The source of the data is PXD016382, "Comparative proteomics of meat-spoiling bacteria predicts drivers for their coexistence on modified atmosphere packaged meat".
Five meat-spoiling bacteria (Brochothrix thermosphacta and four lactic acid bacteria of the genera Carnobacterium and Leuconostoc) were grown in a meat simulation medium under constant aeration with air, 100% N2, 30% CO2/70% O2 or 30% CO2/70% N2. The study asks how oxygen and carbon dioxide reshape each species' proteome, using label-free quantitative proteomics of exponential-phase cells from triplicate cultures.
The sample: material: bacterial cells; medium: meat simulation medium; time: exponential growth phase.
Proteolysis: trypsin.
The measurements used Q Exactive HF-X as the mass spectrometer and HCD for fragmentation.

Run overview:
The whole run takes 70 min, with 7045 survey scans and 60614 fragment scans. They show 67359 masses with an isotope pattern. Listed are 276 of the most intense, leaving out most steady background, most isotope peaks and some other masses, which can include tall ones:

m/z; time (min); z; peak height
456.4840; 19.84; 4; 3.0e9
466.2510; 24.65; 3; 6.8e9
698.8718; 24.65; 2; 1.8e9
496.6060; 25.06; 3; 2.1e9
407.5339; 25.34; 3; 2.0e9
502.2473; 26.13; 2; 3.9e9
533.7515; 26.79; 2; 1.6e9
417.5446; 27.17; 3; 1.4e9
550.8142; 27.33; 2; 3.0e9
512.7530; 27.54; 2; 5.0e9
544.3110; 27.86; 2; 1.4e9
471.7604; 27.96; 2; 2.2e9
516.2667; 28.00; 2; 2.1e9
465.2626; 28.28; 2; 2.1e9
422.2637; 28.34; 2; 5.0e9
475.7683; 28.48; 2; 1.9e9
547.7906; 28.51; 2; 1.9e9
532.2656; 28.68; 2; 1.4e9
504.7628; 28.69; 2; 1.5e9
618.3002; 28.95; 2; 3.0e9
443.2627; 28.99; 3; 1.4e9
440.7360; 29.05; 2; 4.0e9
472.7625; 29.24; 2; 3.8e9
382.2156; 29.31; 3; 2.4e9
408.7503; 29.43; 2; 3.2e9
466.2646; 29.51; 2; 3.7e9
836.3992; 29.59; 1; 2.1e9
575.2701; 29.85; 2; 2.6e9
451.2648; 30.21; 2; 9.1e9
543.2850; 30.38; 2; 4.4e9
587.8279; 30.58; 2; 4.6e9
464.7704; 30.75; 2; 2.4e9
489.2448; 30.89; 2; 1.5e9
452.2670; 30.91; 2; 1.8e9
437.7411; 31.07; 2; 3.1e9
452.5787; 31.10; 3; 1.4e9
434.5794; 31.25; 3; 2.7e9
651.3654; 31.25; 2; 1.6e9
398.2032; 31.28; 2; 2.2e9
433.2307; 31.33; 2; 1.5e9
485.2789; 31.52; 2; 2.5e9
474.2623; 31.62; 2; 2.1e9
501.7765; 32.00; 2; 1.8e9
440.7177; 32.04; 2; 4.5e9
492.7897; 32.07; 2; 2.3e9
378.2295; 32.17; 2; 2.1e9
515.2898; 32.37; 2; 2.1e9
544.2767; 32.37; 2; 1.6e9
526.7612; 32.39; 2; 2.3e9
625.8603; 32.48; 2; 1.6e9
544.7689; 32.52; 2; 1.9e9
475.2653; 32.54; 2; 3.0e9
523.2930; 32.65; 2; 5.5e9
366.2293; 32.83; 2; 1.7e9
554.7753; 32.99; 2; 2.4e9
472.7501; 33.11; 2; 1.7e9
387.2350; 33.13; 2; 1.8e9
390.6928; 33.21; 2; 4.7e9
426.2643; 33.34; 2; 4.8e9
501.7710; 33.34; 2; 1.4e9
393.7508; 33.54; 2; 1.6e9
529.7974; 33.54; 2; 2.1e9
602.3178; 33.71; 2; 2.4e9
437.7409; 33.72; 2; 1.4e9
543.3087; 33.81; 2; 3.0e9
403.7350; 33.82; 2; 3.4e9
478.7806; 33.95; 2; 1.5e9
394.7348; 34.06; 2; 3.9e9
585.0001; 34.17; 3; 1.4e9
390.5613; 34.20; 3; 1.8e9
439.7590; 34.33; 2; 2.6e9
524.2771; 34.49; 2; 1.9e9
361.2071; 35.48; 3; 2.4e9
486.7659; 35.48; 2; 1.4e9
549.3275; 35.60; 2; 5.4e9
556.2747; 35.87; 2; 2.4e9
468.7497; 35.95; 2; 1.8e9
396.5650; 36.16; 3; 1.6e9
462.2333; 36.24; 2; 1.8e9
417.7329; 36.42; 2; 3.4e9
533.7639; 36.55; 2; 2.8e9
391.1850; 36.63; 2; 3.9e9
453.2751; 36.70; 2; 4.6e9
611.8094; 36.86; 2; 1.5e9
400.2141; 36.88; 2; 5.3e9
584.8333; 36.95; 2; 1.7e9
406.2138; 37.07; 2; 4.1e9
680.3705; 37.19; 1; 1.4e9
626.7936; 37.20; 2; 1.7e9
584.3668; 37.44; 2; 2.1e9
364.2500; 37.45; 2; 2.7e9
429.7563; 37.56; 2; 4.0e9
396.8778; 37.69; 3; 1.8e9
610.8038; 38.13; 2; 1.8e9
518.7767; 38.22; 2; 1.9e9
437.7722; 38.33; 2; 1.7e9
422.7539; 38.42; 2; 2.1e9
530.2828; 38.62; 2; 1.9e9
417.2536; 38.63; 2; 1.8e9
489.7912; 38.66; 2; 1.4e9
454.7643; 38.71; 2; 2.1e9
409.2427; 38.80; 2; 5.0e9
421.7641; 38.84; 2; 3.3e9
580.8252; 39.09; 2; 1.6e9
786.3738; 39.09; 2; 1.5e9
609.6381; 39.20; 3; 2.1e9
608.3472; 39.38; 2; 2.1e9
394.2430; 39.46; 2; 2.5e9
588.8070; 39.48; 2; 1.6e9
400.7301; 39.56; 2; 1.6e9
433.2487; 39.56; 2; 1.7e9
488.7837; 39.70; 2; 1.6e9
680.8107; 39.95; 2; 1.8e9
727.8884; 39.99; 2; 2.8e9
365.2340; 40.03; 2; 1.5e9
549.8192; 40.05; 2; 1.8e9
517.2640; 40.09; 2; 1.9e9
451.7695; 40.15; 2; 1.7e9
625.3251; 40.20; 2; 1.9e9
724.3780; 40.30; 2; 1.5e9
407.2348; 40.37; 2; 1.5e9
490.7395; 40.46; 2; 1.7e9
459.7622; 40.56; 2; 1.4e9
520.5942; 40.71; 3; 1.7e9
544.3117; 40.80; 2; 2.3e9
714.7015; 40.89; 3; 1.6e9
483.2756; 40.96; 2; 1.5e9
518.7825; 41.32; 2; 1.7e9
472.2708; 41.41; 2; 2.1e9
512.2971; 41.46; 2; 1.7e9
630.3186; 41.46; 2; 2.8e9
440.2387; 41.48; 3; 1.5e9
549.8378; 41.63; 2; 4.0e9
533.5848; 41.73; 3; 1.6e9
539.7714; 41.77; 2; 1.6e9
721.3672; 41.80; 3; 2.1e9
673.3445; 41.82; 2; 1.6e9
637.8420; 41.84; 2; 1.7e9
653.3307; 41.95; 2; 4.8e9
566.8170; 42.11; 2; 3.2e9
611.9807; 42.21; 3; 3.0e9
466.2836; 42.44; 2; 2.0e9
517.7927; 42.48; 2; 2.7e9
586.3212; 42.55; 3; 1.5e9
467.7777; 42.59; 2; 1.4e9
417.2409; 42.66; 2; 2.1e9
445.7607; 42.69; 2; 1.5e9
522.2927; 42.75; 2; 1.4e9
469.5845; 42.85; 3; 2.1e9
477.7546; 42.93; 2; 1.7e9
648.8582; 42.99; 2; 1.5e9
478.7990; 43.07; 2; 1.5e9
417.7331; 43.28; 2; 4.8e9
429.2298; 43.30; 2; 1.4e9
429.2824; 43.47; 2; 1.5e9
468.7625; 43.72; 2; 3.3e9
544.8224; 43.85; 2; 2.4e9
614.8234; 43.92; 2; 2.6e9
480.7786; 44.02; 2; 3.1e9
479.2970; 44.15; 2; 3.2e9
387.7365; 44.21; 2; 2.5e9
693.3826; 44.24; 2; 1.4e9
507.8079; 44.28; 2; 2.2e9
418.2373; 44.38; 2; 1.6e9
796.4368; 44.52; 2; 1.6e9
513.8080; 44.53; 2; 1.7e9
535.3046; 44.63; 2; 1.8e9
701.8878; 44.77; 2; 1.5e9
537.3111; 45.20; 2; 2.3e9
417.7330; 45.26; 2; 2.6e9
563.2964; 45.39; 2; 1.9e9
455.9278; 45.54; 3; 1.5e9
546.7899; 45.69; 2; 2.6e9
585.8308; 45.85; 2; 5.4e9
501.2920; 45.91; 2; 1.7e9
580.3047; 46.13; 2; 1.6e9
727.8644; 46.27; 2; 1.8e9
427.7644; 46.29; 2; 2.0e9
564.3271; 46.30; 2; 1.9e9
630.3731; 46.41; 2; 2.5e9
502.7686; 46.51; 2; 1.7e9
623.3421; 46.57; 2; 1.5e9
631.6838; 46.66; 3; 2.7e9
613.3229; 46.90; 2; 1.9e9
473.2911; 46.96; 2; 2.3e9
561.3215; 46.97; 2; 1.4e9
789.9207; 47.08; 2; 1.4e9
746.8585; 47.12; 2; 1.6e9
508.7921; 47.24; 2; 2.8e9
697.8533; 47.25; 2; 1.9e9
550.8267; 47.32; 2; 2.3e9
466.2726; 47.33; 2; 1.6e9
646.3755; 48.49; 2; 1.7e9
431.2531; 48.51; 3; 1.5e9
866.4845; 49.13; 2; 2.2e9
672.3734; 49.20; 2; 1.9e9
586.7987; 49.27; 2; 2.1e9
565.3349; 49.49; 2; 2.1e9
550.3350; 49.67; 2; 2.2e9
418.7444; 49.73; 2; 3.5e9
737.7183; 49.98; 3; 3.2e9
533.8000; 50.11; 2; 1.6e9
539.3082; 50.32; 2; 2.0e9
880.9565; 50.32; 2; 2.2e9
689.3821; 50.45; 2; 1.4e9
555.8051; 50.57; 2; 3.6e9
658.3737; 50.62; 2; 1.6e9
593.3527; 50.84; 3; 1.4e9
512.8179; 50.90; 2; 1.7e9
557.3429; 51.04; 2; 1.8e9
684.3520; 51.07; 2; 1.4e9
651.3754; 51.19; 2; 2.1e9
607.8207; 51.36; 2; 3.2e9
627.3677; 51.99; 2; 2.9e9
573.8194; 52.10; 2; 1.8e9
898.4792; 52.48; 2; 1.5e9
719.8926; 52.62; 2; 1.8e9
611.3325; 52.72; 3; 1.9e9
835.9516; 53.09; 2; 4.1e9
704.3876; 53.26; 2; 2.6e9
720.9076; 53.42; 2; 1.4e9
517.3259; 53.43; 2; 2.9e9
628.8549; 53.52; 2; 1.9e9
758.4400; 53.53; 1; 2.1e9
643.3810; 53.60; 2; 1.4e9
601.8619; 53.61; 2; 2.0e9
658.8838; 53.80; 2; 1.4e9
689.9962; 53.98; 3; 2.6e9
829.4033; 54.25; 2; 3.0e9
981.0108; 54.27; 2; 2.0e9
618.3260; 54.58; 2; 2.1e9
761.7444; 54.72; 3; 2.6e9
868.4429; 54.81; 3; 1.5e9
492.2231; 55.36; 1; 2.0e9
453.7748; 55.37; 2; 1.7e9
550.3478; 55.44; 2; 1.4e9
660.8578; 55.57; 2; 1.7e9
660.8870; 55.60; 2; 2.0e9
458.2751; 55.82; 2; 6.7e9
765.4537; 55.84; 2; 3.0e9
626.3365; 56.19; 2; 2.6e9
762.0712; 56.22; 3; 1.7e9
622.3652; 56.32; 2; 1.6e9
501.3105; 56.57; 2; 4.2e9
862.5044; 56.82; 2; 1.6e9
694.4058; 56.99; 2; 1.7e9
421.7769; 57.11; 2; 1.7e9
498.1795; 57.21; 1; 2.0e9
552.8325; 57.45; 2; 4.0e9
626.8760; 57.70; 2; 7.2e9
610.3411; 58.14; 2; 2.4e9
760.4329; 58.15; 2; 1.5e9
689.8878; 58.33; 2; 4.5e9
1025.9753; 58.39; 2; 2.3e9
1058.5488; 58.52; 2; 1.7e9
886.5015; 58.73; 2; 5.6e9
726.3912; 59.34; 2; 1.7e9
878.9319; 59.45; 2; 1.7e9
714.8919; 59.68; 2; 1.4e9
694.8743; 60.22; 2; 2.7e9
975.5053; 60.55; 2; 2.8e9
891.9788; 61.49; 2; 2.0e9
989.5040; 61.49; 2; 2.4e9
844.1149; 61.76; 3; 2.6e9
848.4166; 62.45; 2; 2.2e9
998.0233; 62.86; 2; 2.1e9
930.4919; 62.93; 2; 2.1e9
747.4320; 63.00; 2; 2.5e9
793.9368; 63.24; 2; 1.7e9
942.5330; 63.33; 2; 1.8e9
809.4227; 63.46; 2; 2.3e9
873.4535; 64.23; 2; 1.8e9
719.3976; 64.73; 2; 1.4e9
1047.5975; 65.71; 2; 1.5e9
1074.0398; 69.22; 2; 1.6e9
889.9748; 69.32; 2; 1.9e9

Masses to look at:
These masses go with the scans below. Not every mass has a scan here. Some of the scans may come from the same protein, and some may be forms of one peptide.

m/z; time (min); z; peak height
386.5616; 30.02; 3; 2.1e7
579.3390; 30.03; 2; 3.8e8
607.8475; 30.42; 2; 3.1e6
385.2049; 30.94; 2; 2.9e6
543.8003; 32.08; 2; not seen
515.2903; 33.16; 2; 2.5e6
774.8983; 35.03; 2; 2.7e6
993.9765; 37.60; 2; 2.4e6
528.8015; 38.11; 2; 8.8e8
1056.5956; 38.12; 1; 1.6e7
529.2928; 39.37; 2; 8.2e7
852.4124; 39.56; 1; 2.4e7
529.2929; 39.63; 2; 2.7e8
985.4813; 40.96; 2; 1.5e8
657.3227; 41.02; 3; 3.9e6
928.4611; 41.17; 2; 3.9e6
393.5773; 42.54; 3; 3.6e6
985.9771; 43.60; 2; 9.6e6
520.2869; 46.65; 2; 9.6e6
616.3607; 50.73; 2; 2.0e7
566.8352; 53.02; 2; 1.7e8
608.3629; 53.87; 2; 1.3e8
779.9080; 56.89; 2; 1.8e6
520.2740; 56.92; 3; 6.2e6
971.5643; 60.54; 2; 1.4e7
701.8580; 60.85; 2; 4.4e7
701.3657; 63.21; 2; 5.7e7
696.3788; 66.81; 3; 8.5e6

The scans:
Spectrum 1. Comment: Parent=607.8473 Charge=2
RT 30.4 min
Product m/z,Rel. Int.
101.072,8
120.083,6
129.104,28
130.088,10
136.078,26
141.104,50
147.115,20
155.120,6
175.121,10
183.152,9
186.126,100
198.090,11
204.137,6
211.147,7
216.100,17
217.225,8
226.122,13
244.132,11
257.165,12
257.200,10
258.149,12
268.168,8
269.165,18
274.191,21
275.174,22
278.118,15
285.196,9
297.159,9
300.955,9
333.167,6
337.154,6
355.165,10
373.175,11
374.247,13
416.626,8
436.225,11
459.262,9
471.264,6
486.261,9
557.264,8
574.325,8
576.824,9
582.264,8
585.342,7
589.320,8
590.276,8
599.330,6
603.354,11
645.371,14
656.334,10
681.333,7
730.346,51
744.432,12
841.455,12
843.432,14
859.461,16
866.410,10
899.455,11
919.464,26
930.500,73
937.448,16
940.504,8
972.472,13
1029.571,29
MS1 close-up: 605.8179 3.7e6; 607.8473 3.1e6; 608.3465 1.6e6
Potential peptides:
  [Carbamidomethyl]-KVADVAAEVQK (more likely than not)
  K[Carbamidomethyl]VADVAAEVQK (less likely)
Source protein: Alcohol dehydrogenase (adhP, A0A9Q3STW0)
What each peak is for the first candidate: imm. Q (101.072); y1-H2O (129.104); y1-NH3 (130.088); y1 (147.115); b1 (186.126); y2-H2O (257.165); a2 (257.200); y2-NH3 (258.149); b2-NH3 (268.168); y2 (275.174); b2 (285.196); y3 (374.247); b4 (471.264); y4-NH3 (486.261); y5 (574.325); prec-NH3++ (599.330); y6 (645.371); y7 (744.432); b8 (841.455); y8 (859.461); y9 (930.500); y10 (1029.571)

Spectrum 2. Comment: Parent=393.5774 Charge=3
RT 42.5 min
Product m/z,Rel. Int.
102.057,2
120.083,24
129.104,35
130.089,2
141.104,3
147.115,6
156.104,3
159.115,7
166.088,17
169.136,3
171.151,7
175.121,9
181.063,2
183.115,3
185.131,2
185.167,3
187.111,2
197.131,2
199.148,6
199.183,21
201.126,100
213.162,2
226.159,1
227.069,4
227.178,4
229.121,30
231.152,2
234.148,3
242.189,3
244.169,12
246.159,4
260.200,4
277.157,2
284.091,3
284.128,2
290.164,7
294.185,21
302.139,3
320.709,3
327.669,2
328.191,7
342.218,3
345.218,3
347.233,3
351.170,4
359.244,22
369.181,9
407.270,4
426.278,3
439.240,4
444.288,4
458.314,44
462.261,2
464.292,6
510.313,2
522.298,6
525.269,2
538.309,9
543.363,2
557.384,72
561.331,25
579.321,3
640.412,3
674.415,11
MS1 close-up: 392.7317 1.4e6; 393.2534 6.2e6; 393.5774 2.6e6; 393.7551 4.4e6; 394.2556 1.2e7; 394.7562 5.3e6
Potential peptides:
  KYFVPVVTPK selected as M+1 (highly likely)
Source protein: 2-dehydropantoate 2-reductase (C122C_0393, A0ABM9V1S5)
What each peak is: imm. F (120.083); y1-H2O (129.104); y1-NH3 (130.089); y1 (147.115); y2-H2O (226.159); y2 (244.169); y6++ (320.709); y3-NH3 (328.191); y3 (345.218); y4-H2O (426.278); b3 (439.240); y4 (444.288); a4 (510.313); b4 (538.309); y6 (640.412)

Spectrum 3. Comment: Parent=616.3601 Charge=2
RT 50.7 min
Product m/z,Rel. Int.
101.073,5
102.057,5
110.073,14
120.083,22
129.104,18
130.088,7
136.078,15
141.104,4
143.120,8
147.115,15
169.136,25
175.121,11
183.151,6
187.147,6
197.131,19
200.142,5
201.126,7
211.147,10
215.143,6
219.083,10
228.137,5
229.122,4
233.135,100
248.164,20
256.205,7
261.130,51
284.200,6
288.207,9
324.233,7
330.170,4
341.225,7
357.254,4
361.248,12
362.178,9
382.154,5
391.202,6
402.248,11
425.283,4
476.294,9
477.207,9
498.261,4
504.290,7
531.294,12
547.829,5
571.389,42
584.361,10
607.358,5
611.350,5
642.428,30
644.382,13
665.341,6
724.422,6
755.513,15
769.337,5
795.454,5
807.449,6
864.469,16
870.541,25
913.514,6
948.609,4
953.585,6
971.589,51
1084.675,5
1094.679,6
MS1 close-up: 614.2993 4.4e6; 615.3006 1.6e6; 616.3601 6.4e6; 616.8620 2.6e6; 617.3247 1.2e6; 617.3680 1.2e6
Potential peptides:
  M[Oxidation]LTDIAPIITK (almost certain)
Source protein: 2-dehydropantoate 2-reductase (C122C_0393, A0ABM9V1S5)
What each peak is: y1-H2O (129.104); y1-NH3 (130.088); y1 (147.115); internal PI-CO (183.151); internal LT-CO (187.147); b2-CH4SO (197.131); internal DI-CO (201.126); internal PI (211.147); internal LT (215.143); internal DI (229.122); a2 (233.135); y2 (248.164); b2 (261.130); internal PII (324.233); internal LTD (330.170); y3 (361.248); b3 (362.178); internal PIIT (425.283); b4 (477.207); y5 (571.389); prec-CH4SO++ (584.361); prec-H2O++ (607.358); y6 (642.428); y7 (755.513); y8 (870.541); y9-H2O (953.585); y9 (971.589); y10 (1084.675)

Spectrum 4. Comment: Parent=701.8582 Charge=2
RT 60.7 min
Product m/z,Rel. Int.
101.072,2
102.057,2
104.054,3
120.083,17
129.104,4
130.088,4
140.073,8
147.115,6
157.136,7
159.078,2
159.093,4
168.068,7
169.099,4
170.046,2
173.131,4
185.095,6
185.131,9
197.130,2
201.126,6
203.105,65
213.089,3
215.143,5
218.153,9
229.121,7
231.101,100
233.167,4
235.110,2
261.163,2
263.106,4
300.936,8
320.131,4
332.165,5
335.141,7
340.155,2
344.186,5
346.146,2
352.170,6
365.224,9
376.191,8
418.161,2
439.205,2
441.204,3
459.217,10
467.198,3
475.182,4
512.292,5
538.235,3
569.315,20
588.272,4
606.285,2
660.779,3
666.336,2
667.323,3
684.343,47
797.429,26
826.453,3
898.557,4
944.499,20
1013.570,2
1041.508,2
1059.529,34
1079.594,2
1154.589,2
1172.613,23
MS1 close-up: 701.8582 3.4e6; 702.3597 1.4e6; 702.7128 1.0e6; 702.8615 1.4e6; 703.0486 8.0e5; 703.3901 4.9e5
Potential peptides:
  TEIDFLN[Deamidated]GFFAK (almost certain)
Source protein: 2-dehydropantoate 2-reductase (C122C_0393, A0ABM9V1S5)
What each peak is: imm. E (102.057); imm. F (120.083); y1-H2O (129.104); y1-NH3 (130.088); y1 (147.115); y2-NH3 (201.126); a2 (203.105); b2-H2O (213.089); y2 (218.153); internal ID (229.121); b2 (231.101); internal FL-CO (233.167); internal DF-CO (235.110); internal FL (261.163); internal DF (263.106); internal N[Deamidated]GF (320.131); b3 (344.186); internal GFF (352.170); y3 (365.224); internal IDF (376.191); b4-H2O (441.204); b4 (459.217); internal N[Deamidated]GFF (467.198); y4 (512.292); y5 (569.315); b5-H2O (588.272); b5 (606.285); y6-NH3 (667.323); y6 (684.343); y7 (797.429); y8 (944.499); y9-H2O (1041.508); y9 (1059.529); y10 (1172.613)

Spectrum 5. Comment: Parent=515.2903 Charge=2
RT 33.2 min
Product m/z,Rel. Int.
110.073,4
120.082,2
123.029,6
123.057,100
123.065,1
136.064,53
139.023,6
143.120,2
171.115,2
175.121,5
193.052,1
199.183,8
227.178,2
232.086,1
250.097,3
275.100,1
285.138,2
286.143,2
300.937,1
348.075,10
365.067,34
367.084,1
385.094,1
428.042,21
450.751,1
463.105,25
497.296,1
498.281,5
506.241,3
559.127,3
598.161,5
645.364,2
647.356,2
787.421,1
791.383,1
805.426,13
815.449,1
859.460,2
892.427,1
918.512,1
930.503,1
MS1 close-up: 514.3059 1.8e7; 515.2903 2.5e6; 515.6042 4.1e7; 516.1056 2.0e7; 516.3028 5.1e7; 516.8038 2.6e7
Potential peptides:
  VADVAAEVQK (highly likely)
Source protein: Alcohol dehydrogenase (adhP, A0A9Q3STW0)
What each peak is: a2 (143.120); b2 (171.115); b3 (286.143); y6 (645.364); y8 (859.460); y9 (930.503)

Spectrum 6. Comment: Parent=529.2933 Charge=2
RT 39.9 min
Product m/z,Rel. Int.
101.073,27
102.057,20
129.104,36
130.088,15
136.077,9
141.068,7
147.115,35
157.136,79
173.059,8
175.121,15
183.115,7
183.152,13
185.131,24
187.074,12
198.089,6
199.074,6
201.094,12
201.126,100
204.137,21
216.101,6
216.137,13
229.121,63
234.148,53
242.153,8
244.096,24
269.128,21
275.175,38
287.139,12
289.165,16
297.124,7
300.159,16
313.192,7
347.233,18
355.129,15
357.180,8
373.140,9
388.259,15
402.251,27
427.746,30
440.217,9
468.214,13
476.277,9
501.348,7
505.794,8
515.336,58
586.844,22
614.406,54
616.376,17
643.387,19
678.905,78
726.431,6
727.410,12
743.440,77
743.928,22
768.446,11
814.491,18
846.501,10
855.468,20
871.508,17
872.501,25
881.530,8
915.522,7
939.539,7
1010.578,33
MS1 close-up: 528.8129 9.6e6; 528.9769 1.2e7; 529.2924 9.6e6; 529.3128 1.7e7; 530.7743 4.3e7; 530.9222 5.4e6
Potential peptides:
  AN[Deamidated]GAEVLINR (almost certain)
Source protein: Alcohol dehydrogenase (adhP, A0A9Q3STW0)
What each peak is: imm. E (102.057); y1 (175.121); b2 (187.074); a3 (216.101); b3 (244.096); y2 (289.165); b4-H2O (297.124); internal AEV (300.159); internal GAEV (357.180); internal N[Deamidated]GAE (373.140); y3 (402.251); y8-NH3++ (427.746); y4 (515.336); y5 (614.406); y7 (814.491); y8 (871.508)

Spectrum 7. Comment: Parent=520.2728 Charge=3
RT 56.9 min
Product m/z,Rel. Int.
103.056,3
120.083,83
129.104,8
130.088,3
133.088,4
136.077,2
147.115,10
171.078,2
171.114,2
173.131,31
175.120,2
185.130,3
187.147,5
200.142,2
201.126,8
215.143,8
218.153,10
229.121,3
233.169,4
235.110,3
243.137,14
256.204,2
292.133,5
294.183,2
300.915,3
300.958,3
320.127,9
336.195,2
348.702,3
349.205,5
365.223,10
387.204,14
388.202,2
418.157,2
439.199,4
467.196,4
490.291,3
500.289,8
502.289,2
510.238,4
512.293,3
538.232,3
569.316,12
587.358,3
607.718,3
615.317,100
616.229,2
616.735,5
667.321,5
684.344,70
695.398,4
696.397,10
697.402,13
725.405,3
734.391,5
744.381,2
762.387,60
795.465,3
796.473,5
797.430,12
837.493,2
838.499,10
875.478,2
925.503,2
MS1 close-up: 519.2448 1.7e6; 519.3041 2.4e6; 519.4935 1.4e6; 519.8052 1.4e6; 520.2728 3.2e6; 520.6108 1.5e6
Relative to scan 4, this peptide measures about 156.09 Da heavier. The peaks in common include scan 4's y1, y2, y3, y4, y5, y6 and y7. Shifted by that mass: scan 4's b2 to 387.204 (b3 here), b3 to 500.289 (b4 here), b4 to 615.317 (b5 here), b5 to 762.387 (b6 here).
Potential peptides:
  RTEIDFLN[Deamidated]GFFAK (almost certain)
Source protein: 2-dehydropantoate 2-reductase (C122C_0393, A0ABM9V1S5)
What each peak is: imm. F (120.083); y1-H2O (129.104); y1-NH3 (130.088); y1 (147.115); y2-H2O (200.142); y2-NH3 (201.126); internal EI-CO (215.143); y2 (218.153); internal ID (229.121); internal EI (243.137); internal N[Deamidated]GF (320.127); y3 (365.223); b3 (387.204); internal N[Deamidated]GFF (467.196); b4 (500.289); y4 (512.293); y5 (569.316); b5 (615.317); y6-NH3 (667.321); y6 (684.344); a6 (734.391); b6-H2O (744.381); b6 (762.387); y7 (797.430); b7 (875.478)

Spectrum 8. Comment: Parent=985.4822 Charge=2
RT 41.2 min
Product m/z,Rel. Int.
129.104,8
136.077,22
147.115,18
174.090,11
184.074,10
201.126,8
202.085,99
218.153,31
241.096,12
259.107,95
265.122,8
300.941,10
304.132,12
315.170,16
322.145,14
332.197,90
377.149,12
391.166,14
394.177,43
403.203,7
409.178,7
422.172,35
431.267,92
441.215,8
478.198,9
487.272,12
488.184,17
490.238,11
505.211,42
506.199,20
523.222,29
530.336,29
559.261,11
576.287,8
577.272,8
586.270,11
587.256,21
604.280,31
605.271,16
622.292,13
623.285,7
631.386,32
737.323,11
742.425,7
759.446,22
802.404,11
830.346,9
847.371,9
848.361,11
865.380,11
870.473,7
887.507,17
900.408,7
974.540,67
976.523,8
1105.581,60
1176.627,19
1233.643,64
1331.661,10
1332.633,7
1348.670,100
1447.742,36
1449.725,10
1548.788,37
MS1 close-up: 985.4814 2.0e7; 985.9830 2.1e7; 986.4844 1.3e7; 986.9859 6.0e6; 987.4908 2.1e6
Potential peptides:
  NSGYTVDGAMSQQTVVNAK (almost certain)
Source protein: Alcohol dehydrogenase (adhP, A0A9Q3STW0)
What each peak is: y1-H2O (129.104); imm. Y (136.077); y1 (147.115); a2 (174.090); b2-H2O (184.074); y2-NH3 (201.126); b2 (202.085); y2 (218.153); b3-H2O (241.096); b3 (259.107); internal YT (265.122); internal GYT-H2O (304.132); y3-NH3 (315.170); internal GYT (322.145); y3 (332.197); a4 (394.177); internal SGYT (409.178); b4 (422.172); y4 (431.267); b5-H2O (505.211); b5-NH3 (506.199); b5 (523.222); y5 (530.336); b6-H2O (604.280); b6 (622.292); y6 (631.386); b7 (737.323); y7-NH3 (742.425); y7 (759.446); b9-H2O (847.371); b9-NH3 (848.361); b9 (865.380); y8-NH3 (870.473); y8 (887.507); y9 (974.540); y10 (1105.581); y11 (1176.627); y12 (1233.643); y13 (1348.670); y14 (1447.742); y15 (1548.788)

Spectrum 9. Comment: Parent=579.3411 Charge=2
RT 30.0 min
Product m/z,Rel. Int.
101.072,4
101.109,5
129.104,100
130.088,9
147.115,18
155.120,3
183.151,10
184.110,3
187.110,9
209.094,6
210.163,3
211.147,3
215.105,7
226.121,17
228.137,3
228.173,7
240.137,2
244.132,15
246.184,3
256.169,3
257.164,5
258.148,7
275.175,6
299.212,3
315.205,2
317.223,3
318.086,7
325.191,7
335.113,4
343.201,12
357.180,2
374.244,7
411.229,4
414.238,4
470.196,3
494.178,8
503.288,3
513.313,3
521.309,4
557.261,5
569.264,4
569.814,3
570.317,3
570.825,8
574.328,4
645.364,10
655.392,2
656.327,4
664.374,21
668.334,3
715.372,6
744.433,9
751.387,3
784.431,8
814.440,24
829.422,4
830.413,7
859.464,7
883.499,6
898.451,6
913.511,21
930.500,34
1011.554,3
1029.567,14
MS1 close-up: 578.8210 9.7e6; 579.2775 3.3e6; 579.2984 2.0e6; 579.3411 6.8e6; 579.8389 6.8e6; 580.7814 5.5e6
Relative to scan 5, this peptide measures about 128.10 Da heavier. Recurring here: scan 5's y6, y8 and y9. Moved by the same mass: that scan's b2 to 299.212 (b3 here), b3 to 414.238 (b4 here).
Potential peptides:
  KVADVAAEVQK (highly likely)
Source protein: Alcohol dehydrogenase (adhP, A0A9Q3STW0)
What each peak is: imm. Q (101.072); a1 (101.109); y1-H2O (129.104); y1-NH3 (130.088); y1 (147.115); b2-H2O (210.163); b2-NH3 (211.147); b2 (228.173); y2-H2O (257.164); y2-NH3 (258.148); y2 (275.175); b3 (299.212); internal EVQ (357.180); y3 (374.244); b4 (414.238); y4 (503.288); b5 (513.313); prec-NH3++ (570.825); y5 (574.328); y6 (645.364); y7 (744.433); b8 (784.431); y8 (859.464); b9 (883.499); y9 (930.500); b10 (1011.554); y10 (1029.567)

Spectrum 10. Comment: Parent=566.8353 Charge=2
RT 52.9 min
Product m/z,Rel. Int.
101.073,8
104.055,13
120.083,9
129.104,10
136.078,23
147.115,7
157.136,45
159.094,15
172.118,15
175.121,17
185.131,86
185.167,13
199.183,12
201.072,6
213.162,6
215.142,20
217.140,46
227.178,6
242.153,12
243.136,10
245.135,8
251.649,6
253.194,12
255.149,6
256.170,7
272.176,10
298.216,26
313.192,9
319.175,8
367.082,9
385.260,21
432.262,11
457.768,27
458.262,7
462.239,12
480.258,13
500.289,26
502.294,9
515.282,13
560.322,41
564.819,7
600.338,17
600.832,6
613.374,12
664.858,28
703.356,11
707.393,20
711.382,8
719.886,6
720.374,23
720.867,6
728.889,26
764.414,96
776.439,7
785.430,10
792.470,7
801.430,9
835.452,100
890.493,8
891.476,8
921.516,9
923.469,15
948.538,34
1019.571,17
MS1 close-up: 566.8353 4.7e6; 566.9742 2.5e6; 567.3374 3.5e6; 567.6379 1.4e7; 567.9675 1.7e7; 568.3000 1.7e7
Potential peptides:
  IAIAGFGALGSR (almost certain)
Source protein: 2-dehydropantoate 2-reductase (C122C_0393, A0ABM9V1S5)
What each peak is: imm. F (120.083); a2 (157.136); y1 (175.121); b2 (185.131); internal IAG (242.153); internal AIA (256.170); b3 (298.216); internal AIAG (313.192); y3 (319.175); y4 (432.262); y6 (560.322); y7 (707.393); y8 (764.414); y9 (835.452); y10 (948.538); y11 (1019.571)

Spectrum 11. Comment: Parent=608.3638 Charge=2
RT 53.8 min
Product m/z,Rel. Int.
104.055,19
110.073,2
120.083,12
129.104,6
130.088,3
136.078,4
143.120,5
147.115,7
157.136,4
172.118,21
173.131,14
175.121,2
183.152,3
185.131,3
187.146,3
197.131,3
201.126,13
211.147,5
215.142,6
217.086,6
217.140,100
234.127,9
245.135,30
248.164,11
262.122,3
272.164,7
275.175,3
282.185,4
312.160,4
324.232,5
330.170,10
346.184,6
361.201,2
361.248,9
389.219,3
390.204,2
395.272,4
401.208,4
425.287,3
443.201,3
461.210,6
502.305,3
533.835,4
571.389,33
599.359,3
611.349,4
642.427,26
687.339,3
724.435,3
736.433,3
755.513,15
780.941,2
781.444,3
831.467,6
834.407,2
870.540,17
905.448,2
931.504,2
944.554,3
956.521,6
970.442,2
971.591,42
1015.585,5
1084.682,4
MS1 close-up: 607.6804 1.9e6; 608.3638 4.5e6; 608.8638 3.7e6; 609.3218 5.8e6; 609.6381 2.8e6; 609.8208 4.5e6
Relative to scan 3, the neutral mass is about 15.99 Da lighter. Shared peaks include scan 3's y2, y3, y5, y6, y7, y8, y9 and y10. Shifted by that mass: scan 3's b2 to 245.135, b3 to 346.184, b4 to 461.210.
Potential peptides:
  MLTDIAPIITK (almost certain)
Source protein: 2-dehydropantoate 2-reductase (C122C_0393, A0ABM9V1S5)
What each peak is: imm. M (104.055); y1-H2O (129.104); y1-NH3 (130.088); y1 (147.115); internal IA-CO (157.136); internal PI-CO (183.152); internal IA (185.131); internal LT-CO (187.146); internal LT-H2O (197.131); internal PI (211.147); internal LT (215.142); internal TD (217.086); a2 (217.140); b2 (245.135); y2 (248.164); internal IAP (282.185); internal LTD-H2O (312.160); internal PII (324.232); internal LTD (330.170); b3 (346.184); y3 (361.248); internal IAPI (395.272); internal TDIA (401.208); b4-H2O (443.201); b4 (461.210); y10-H2O++ (533.835); y5 (571.389); prec-H2O++ (599.359); y6 (642.427); y7 (755.513); y8 (870.540); y9 (971.591); y10 (1084.682)

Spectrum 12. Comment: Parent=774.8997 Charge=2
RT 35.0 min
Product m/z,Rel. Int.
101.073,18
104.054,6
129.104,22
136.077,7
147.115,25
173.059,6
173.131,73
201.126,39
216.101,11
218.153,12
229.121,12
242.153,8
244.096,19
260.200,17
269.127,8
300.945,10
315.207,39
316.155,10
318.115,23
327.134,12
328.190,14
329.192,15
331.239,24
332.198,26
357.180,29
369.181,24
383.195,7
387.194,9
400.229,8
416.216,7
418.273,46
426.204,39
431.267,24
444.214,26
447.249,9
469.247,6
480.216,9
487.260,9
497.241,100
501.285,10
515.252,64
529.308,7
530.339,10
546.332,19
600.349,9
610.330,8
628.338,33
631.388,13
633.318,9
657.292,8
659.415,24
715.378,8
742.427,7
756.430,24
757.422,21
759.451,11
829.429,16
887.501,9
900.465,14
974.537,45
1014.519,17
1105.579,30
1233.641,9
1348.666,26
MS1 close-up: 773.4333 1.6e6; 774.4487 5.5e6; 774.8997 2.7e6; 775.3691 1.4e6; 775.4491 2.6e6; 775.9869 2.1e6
Against scan 8, this peptide measures about 421.16 Da lighter. Shared peaks include that scan's y5, y6, y7, y8, y9, y10, y12 and y13. Moved by the same mass: that scan's b6 to 201.126 (b2 here), b7 to 316.155 (b3 here), b9 to 444.214 (b5 here).
Potential peptides:
  TVDGAMSQQTVVNAK (almost certain)
Source protein: Alcohol dehydrogenase (adhP, A0A9Q3STW0)
What each peak is: imm. Q (101.073); imm. M (104.054); y1-H2O (129.104); y1 (147.115); a2 (173.131); b2 (201.126); y2 (218.153); internal DGA (244.096); b3 (316.155); y3 (332.198); a5 (416.216); b5-H2O (426.204); y4 (431.267); b5 (444.214); y5 (530.339); y6 (631.388); y14-H2O++ (715.378); y7-NH3 (742.427); y7 (759.451); y8 (887.501); y9 (974.537); y10 (1105.579); y12 (1233.641); y13 (1348.666)

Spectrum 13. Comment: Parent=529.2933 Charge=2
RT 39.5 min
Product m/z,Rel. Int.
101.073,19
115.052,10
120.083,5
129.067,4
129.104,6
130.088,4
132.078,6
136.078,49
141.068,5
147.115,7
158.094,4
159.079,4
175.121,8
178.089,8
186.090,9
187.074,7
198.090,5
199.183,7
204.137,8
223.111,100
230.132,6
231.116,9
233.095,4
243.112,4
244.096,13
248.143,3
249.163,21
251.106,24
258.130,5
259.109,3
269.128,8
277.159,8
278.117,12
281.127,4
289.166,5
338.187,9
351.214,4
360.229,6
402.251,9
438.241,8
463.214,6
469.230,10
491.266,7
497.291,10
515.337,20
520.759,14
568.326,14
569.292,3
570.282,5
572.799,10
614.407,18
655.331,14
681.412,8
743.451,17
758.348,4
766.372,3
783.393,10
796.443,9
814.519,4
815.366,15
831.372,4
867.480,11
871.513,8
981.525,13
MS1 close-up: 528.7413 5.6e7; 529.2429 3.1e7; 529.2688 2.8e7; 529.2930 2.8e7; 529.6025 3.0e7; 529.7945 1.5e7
Same precursor as scan 6 and at about the same time. Shared peaks include scan 6's b2, b3, y1, y2, y3, y4, y5 and y8.
Potential peptides:
  AN[Deamidated]GAEVLINR (almost certain)
Source protein: Alcohol dehydrogenase (adhP, A0A9Q3STW0)
What each peak is: y1-NH3 (158.094); a2 (159.079); y1 (175.121); b2 (187.074); b3 (244.096); y2 (289.166); y3 (402.251); y4 (515.337); y5 (614.407); y6 (743.451); y8 (871.513)

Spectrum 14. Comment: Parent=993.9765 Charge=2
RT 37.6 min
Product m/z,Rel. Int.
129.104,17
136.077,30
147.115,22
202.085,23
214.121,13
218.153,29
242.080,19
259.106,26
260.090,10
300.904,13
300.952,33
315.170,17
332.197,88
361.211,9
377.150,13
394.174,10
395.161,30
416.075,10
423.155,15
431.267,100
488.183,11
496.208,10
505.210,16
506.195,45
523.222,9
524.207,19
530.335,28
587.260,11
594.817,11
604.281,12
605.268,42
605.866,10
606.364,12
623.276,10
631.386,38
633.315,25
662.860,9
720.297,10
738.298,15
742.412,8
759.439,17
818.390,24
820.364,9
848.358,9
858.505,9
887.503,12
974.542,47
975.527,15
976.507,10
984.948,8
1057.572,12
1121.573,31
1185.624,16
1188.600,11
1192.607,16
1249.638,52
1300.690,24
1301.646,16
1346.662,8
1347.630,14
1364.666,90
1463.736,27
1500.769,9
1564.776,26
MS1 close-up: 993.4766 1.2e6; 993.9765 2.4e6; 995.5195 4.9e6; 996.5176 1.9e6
Relative to scan 8, the neutral mass is about 16.99 Da heavier. Shared peaks include that scan's y2, y3, y4, y5, y6, y7, y8 and y9.
Potential peptides:
  N[Deamidated]SGYTVDGAM[Oxidation]SQQTVVNAK (more likely than not)
  NSGYTVDGAM[Oxidation]SQQTVVNAK selected as M+1 (less likely)
Source protein: Alcohol dehydrogenase (adhP, A0A9Q3STW0)
What each peak is for the first candidate: y1-H2O (129.104); imm. Y (136.077); y1 (147.115); internal VN (214.121); y2 (218.153); b3-H2O (242.080); b3 (260.090); y3-NH3 (315.170); y3 (332.197); a4 (395.161); b4 (423.155); y4 (431.267); a5 (496.208); b5-H2O (506.195); b5 (524.207); y5 (530.335); b6-H2O (605.268); b6 (623.276); y6 (631.386); b7-H2O (720.297); b7 (738.298); y7-NH3 (742.412); y7 (759.439); b9-H2O (848.358); y8 (887.503); y9 (974.542); prec-H2O++ (984.948); y10-CH4SO (1057.572); y10 (1121.573); y11 (1192.607); y12 (1249.638); y13-H2O (1346.662); y13-NH3 (1347.630); y13 (1364.666); y14 (1463.736); y15 (1564.776)

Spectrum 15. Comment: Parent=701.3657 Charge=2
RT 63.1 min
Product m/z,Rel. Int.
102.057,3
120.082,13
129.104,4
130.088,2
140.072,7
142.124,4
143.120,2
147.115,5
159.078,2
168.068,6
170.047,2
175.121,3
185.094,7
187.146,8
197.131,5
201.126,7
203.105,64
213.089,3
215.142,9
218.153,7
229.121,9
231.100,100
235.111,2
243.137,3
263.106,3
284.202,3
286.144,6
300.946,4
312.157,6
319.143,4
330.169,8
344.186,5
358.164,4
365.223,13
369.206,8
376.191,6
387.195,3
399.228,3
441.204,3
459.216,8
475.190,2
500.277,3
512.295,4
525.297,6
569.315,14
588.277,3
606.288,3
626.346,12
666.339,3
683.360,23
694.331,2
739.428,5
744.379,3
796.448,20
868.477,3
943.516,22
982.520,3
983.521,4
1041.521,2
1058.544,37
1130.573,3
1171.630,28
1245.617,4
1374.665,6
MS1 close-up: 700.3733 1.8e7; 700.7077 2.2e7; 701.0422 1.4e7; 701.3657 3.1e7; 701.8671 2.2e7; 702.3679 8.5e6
Against scan 4, the neutral mass is about 0.99 Da lighter. Shared peaks include scan 4's b3, b4, b5, y1, y2, y3, y4 and y5. Shifted by that mass: that scan's y6 to 683.360, y7 to 796.448, y8 to 943.516, y9 to 1058.544, y10 to 1171.630.
Potential peptides:
  TEIDFLNGFFAK (almost certain)
Source protein: 2-dehydropantoate 2-reductase (C122C_0393, A0ABM9V1S5)
What each peak is: imm. E (102.057); imm. F (120.082); y1-H2O (129.104); y1-NH3 (130.088); y1 (147.115); y2-NH3 (201.126); a2 (203.105); b2-H2O (213.089); y2 (218.153); internal ID (229.121); b2 (231.100); internal DF-CO (235.111); internal EI (243.137); internal DF (263.106); internal NGF (319.143); b3 (344.186); internal EID (358.164); y3 (365.223); internal IDF (376.191); b4-H2O (441.204); b4 (459.216); y4 (512.295); y5 (569.315); b5-H2O (588.277); b5 (606.288); y6-NH3 (666.339); y6 (683.360); y7 (796.448); y8 (943.516); y9-NH3 (1041.521); y9 (1058.544); y10 (1171.630)
Probable co-eluting peptide: LTDLGIIEDFNEITGVGHR (3+), giving y1 (175.121); b2 (215.142); b3 (330.169); y3 (369.206); b5 (500.277); y5 (525.297); y6 (626.346); y7 (739.428); y8 (868.477); y9 (982.520)

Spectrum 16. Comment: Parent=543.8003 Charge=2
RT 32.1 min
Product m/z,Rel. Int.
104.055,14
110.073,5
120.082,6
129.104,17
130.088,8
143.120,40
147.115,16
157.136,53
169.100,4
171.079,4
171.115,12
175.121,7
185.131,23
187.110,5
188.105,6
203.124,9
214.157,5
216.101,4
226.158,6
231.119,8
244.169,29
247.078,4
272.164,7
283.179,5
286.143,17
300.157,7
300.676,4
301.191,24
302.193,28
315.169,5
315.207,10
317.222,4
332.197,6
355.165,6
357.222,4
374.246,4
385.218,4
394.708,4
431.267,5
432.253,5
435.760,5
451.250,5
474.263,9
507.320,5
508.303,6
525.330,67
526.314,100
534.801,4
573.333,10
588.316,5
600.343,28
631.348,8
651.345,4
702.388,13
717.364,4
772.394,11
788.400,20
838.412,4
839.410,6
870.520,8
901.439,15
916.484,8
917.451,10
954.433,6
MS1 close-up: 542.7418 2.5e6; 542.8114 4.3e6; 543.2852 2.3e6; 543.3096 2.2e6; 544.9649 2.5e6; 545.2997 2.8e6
Potential peptides: no confident match

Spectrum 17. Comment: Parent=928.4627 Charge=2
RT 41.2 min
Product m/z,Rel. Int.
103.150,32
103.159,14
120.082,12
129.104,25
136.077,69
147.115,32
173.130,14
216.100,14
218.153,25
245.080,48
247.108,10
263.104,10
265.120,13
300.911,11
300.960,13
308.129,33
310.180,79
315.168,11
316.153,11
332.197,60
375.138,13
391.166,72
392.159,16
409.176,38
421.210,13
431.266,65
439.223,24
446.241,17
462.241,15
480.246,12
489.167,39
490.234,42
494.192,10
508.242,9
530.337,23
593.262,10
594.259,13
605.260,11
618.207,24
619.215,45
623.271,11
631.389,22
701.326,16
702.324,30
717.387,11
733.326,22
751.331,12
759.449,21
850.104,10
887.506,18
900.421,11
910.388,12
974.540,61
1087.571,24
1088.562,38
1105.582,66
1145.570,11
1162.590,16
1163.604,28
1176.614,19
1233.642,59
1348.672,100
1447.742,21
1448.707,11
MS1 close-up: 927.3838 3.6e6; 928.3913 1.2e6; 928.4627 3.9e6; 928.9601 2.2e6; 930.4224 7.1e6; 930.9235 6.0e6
Compared with scan 8, the neutral mass is about 114.04 Da lighter. Shared peaks include that scan's y7, y8, y9, y10, y11, y12, y13 and y14. Shifted by that mass: scan 8's b4 to 308.129 (b3 here), b5 to 409.176 (b4 here), b6 to 508.242 (b5 here), b7 to 623.271 (b6 here), b9 to 751.331 (b8 here).
Potential peptides:
  SGYTVDGAMSQQTVVNAK (almost certain)
Source protein: Alcohol dehydrogenase (adhP, A0A9Q3STW0)
What each peak is: y1-H2O (129.104); imm. Y (136.077); y1 (147.115); internal SQ (216.100); y2 (218.153); internal YT (265.120); b3 (308.129); y3-NH3 (315.168); internal TVD (316.153); y3 (332.197); internal DGAM (375.138); b4-H2O (391.166); b4 (409.176); internal GYTV (421.210); y4 (431.266); b5-H2O (490.234); b5 (508.242); y5 (530.337); b6-H2O (605.260); b6 (623.271); y6 (631.389); b8-H2O (733.326); b8 (751.331); y7 (759.449); y8 (887.506); y9 (974.540); y10-H2O (1087.571); y10-NH3 (1088.562); y10 (1105.582); y11 (1176.614); y12 (1233.642); y13 (1348.672); y14 (1447.742)

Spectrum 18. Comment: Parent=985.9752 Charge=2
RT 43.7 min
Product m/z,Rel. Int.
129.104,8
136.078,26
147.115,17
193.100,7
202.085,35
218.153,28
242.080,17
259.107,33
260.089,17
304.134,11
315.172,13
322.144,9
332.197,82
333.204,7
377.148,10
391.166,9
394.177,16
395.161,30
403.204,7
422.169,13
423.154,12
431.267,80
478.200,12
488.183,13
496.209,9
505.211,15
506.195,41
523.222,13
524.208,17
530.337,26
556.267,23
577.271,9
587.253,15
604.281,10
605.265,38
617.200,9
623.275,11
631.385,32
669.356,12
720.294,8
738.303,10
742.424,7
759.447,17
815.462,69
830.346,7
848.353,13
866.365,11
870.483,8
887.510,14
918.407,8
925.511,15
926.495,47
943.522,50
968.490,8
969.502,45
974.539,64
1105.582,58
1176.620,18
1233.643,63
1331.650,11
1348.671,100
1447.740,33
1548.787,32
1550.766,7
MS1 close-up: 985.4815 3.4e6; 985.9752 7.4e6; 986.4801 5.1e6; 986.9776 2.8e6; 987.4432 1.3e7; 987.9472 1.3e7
Relative to scan 8, the neutral mass is about 0.99 Da heavier. The peaks in common include that scan's y8, y9, y10, y11, y12, y13, y14 and y15. Shifted by that mass: scan 8's b3 to 260.089, b4 to 423.154, b5 to 524.208, b6 to 623.275, b7 to 738.303.
Potential peptides:
  N[Deamidated]SGYTVDGAMSQQTVVNAK (highly likely)
Source protein: Alcohol dehydrogenase (adhP, A0A9Q3STW0)
What each peak is: y1-H2O (129.104); imm. Y (136.078); y1 (147.115); y2 (218.153); b3-H2O (242.080); b3 (260.089); internal GYT-H2O (304.134); y3-NH3 (315.172); internal GYT (322.144); y3 (332.197); a4 (395.161); b4 (423.154); y4 (431.267); a5 (496.209); b5-H2O (506.195); b5 (524.208); y5 (530.337); b6-H2O (605.265); b6 (623.275); y6 (631.385); b7-H2O (720.294); b7 (738.303); y7-NH3 (742.424); y7 (759.447); b9-H2O (848.353); b9 (866.365); y8-NH3 (870.483); y8 (887.510); y9 (974.539); y10 (1105.582); y11 (1176.620); y12 (1233.643); y13-NH3 (1331.650); y13 (1348.671); y14 (1447.740); y15 (1548.787)

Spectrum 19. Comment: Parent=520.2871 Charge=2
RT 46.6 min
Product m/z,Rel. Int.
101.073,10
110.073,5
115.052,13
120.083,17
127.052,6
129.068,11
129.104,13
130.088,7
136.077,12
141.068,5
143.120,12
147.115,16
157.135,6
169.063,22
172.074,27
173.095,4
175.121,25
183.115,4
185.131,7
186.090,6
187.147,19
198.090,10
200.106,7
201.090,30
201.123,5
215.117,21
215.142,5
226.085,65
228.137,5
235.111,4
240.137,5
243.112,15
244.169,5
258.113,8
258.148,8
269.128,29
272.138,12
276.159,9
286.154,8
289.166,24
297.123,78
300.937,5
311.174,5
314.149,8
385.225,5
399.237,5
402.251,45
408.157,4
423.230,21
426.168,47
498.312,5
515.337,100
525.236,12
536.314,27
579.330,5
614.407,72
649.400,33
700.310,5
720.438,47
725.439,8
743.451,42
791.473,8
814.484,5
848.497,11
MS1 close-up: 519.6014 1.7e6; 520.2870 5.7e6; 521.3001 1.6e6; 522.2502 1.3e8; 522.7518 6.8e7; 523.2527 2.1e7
Relative to scan 6, this peptide measures about 18.01 Da lighter. The peaks in common include scan 6's y1, y2, y3, y4, y5 and y7. Moved by the same mass: scan 6's b2 to 169.063, b3 to 226.085.
Potential peptides:
  AN[Ammonia-loss]GAEVLINR (more likely than not)
Source protein: Alcohol dehydrogenase (adhP, A0A9Q3STW0), if the peptide is right
What each peak is: internal GA-CO (101.073); internal GA (129.068); a2 (141.068); b2 (169.063); internal AE-CO (173.095); y1 (175.121); a3 (198.090); internal AE (201.090); b3 (226.085); internal IN (228.137); internal GAE (258.113); a4 (269.128); y2-NH3 (272.138); y2 (289.166); b4 (297.123); y3-NH3 (385.225); y7-NH3++ (399.237); y3 (402.251); b5-H2O (408.157); b5 (426.168); y4-NH3 (498.312); y4 (515.337); b6 (525.236); y5 (614.407); y6-H2O (725.439); y6 (743.451); y7 (814.484)

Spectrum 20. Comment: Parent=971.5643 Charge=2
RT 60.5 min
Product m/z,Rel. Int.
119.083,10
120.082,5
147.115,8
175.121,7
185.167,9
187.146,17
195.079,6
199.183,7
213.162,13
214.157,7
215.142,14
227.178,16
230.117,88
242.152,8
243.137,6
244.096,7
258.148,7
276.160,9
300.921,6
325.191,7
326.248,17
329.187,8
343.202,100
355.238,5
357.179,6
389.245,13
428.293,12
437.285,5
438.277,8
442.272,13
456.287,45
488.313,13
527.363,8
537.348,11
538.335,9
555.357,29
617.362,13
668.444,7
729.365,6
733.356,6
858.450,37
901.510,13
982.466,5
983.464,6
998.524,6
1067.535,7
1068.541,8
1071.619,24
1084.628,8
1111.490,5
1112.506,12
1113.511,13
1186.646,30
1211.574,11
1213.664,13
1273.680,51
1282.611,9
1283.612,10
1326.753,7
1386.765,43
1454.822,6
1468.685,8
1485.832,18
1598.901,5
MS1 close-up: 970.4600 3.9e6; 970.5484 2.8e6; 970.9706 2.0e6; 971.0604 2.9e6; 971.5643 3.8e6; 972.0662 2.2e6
Potential peptides:
  TQLLVLSN[Deamidated]GLGNIEVIEK selected as M+1 (highly likely)
Source protein: 2-dehydropantoate 2-reductase (C122C_0393, A0ABM9V1S5)
What each peak is: y1 (147.115); internal LV-CO (185.167); internal LL-CO (199.183); internal LV (213.162); internal QL-CO (214.157); internal IE-CO (215.142); internal LL (227.178); b2 (230.117); internal QL (242.152); internal IE (243.137); y2-H2O (258.148); y2 (276.160); b3-H2O (325.191); internal LLV (326.248); b3 (343.202); internal QLL (355.238); internal NIE (357.179); y3 (389.245); a4 (428.293); b4-H2O (438.277); b4 (456.287); y4 (488.313); a5 (527.363); b5-H2O (537.348); b5-NH3 (538.335); b5 (555.357); y5 (617.362); b6 (668.444); y8 (901.510); y10 (1071.619); y11 (1186.646); y12 (1273.680); y13 (1386.765); y14 (1485.832)

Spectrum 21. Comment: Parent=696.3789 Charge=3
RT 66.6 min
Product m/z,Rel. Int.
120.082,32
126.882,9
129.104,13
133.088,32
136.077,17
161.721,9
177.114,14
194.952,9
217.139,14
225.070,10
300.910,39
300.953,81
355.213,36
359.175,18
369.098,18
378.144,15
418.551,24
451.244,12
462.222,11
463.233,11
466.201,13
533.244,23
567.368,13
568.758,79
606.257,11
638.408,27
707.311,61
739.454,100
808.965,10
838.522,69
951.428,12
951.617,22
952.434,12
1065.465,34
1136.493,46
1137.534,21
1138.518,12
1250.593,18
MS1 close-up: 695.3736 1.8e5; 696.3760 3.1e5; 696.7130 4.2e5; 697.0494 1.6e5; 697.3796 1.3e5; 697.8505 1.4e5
Potential peptides:
  [Gln->pyro-Glu]-QEHIDTPFNALVTALVHAK (almost certain)
Source protein: 2-dehydropantoate 2-reductase (C122C_0393, A0ABM9V1S5)
What each peak is: imm. F (120.082); y1-H2O (129.104); y3 (355.213); internal PFN (359.175); b3 (378.144); b9++ (533.244); y5 (567.368); b10++ (568.758); b5 (606.257); y6 (638.408); b6 (707.311); y7 (739.454); y8 (838.522); b8 (951.428); y9 (951.617); b8 isotope (952.434); b9 (1065.465); b10 (1136.493)

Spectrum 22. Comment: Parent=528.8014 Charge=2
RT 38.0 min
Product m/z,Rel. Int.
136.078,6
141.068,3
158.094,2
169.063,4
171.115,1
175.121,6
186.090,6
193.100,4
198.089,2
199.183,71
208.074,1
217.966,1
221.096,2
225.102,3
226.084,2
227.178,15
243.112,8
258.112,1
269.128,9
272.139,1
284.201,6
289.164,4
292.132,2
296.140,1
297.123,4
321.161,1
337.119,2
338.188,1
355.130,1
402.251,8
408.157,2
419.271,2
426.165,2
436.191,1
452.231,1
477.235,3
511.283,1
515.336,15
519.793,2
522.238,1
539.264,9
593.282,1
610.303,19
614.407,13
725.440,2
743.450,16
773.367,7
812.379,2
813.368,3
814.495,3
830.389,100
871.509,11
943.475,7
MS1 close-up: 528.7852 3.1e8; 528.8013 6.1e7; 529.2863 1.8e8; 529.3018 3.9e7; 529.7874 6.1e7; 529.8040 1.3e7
Compared with scan 6, this peptide measures about 0.98 Da lighter. The peaks in common include scan 6's y1, y2, y3, y4, y5, y7 and y8. Shifted by that mass: that scan's b2 to 186.090, b3 to 243.112.
Potential peptides:
  ANGAEVLINR (almost certain)
Source protein: Alcohol dehydrogenase (adhP, A0A9Q3STW0)
What each peak is: a2 (158.094); b2-NH3 (169.063); y1 (175.121); b2 (186.090); b3-H2O (225.102); b3-NH3 (226.084); b3 (243.112); internal GAE (258.112); y2-NH3 (272.139); y2 (289.164); b4-H2O (296.140); b4-NH3 (297.123); y3 (402.251); b5-NH3 (426.165); y4 (515.336); prec-H2O++ (519.793); y5 (614.407); y6-H2O (725.440); y6 (743.450); y7 (814.495); y8 (871.509)

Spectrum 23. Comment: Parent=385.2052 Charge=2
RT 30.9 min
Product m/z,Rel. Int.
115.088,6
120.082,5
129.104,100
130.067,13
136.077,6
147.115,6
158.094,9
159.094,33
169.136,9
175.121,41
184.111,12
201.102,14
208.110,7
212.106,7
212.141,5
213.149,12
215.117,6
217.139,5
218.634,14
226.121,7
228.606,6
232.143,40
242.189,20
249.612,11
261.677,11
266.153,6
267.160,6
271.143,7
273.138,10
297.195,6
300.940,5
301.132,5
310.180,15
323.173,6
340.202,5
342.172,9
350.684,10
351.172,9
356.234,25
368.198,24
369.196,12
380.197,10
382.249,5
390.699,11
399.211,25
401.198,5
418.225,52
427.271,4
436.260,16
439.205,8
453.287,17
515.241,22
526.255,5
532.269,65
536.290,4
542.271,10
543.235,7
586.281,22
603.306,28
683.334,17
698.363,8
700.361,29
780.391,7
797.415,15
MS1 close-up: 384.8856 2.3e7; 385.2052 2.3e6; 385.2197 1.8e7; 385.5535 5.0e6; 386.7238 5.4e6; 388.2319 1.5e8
Potential peptides:
  AGVTMYK (more likely than not)
Source protein: Alcohol dehydrogenase (adhP, A0A9Q3STW0), if the peptide is right
What each peak is: y1-H2O (129.104); imm. Y (136.077); y1 (147.115); y2 (310.180); y4 (542.271); y6 (698.363)

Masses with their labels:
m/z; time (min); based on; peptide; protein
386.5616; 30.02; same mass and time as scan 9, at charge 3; KVADVAAEVQK; adhP
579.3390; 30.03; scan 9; KVADVAAEVQK; adhP
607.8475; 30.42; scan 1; [Carbamidomethyl]-KVADVAAEVQK (site uncertain); adhP
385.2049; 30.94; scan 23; AGVTMYK (uncertain); adhP, if the peptide is right
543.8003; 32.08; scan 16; unknown; -
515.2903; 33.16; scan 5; VADVAAEVQK; adhP
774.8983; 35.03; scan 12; TVDGAMSQQTVVNAK; adhP
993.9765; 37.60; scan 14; N[Deamidated]SGYTVDGAM[Oxidation]SQQTVVNAK (uncertain); adhP
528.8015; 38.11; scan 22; ANGAEVLINR; adhP
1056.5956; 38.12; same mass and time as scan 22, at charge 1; ANGAEVLINR; adhP
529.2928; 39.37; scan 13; AN[Deamidated]GAEVLINR; adhP
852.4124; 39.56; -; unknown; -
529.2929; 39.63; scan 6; AN[Deamidated]GAEVLINR; adhP
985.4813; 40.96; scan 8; NSGYTVDGAMSQQTVVNAK; adhP
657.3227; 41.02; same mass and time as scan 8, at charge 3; NSGYTVDGAMSQQTVVNAK; adhP
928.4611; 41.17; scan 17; SGYTVDGAMSQQTVVNAK; adhP
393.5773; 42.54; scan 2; KYFVPVVTPK selected as M+1; 2-dehydropantoate 2-reductase (A0ABM9V1S5)
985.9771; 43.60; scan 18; N[Deamidated]SGYTVDGAMSQQTVVNAK; adhP
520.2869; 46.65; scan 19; AN[Ammonia-loss]GAEVLINR (uncertain); adhP, if the peptide is right
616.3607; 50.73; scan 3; M[Oxidation]LTDIAPIITK; 2-dehydropantoate 2-reductase (A0ABM9V1S5)
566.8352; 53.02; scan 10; IAIAGFGALGSR; 2-dehydropantoate 2-reductase (A0ABM9V1S5)
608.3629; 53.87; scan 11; MLTDIAPIITK; 2-dehydropantoate 2-reductase (A0ABM9V1S5)
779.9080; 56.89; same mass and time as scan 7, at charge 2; RTEIDFLN[Deamidated]GFFAK; 2-dehydropantoate 2-reductase (A0ABM9V1S5)
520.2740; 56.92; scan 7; RTEIDFLN[Deamidated]GFFAK; 2-dehydropantoate 2-reductase (A0ABM9V1S5)
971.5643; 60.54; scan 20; TQLLVLSN[Deamidated]GLGNIEVIEK selected as M+1; 2-dehydropantoate 2-reductase (A0ABM9V1S5)
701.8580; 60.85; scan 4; TEIDFLN[Deamidated]GFFAK; 2-dehydropantoate 2-reductase (A0ABM9V1S5)
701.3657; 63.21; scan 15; TEIDFLNGFFAK; 2-dehydropantoate 2-reductase (A0ABM9V1S5)
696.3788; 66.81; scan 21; [Gln->pyro-Glu]-QEHIDTPFNALVTALVHAK; 2-dehydropantoate 2-reductase (A0ABM9V1S5)

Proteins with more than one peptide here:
- Scans 1, 5, 6, 8, 9, 12, 13, 14, 17, 18 and 22: 6 peptides of Alcohol dehydrogenase (adhP, A0A9Q3STW0). These scans cover residues 121-139, 217-226 and 228-238 of its 351 residues. Scans 19 and 23 may belong here too.
- Scans 2, 3, 4, 7, 10, 11, 15, 20 and 21: 7 peptides of 2-dehydropantoate 2-reductase (C122C_0393, A0ABM9V1S5). These scans cover residues 3-14, 55-64, 85-95, 97-114, 266-278 and 282-300 of its 317 residues.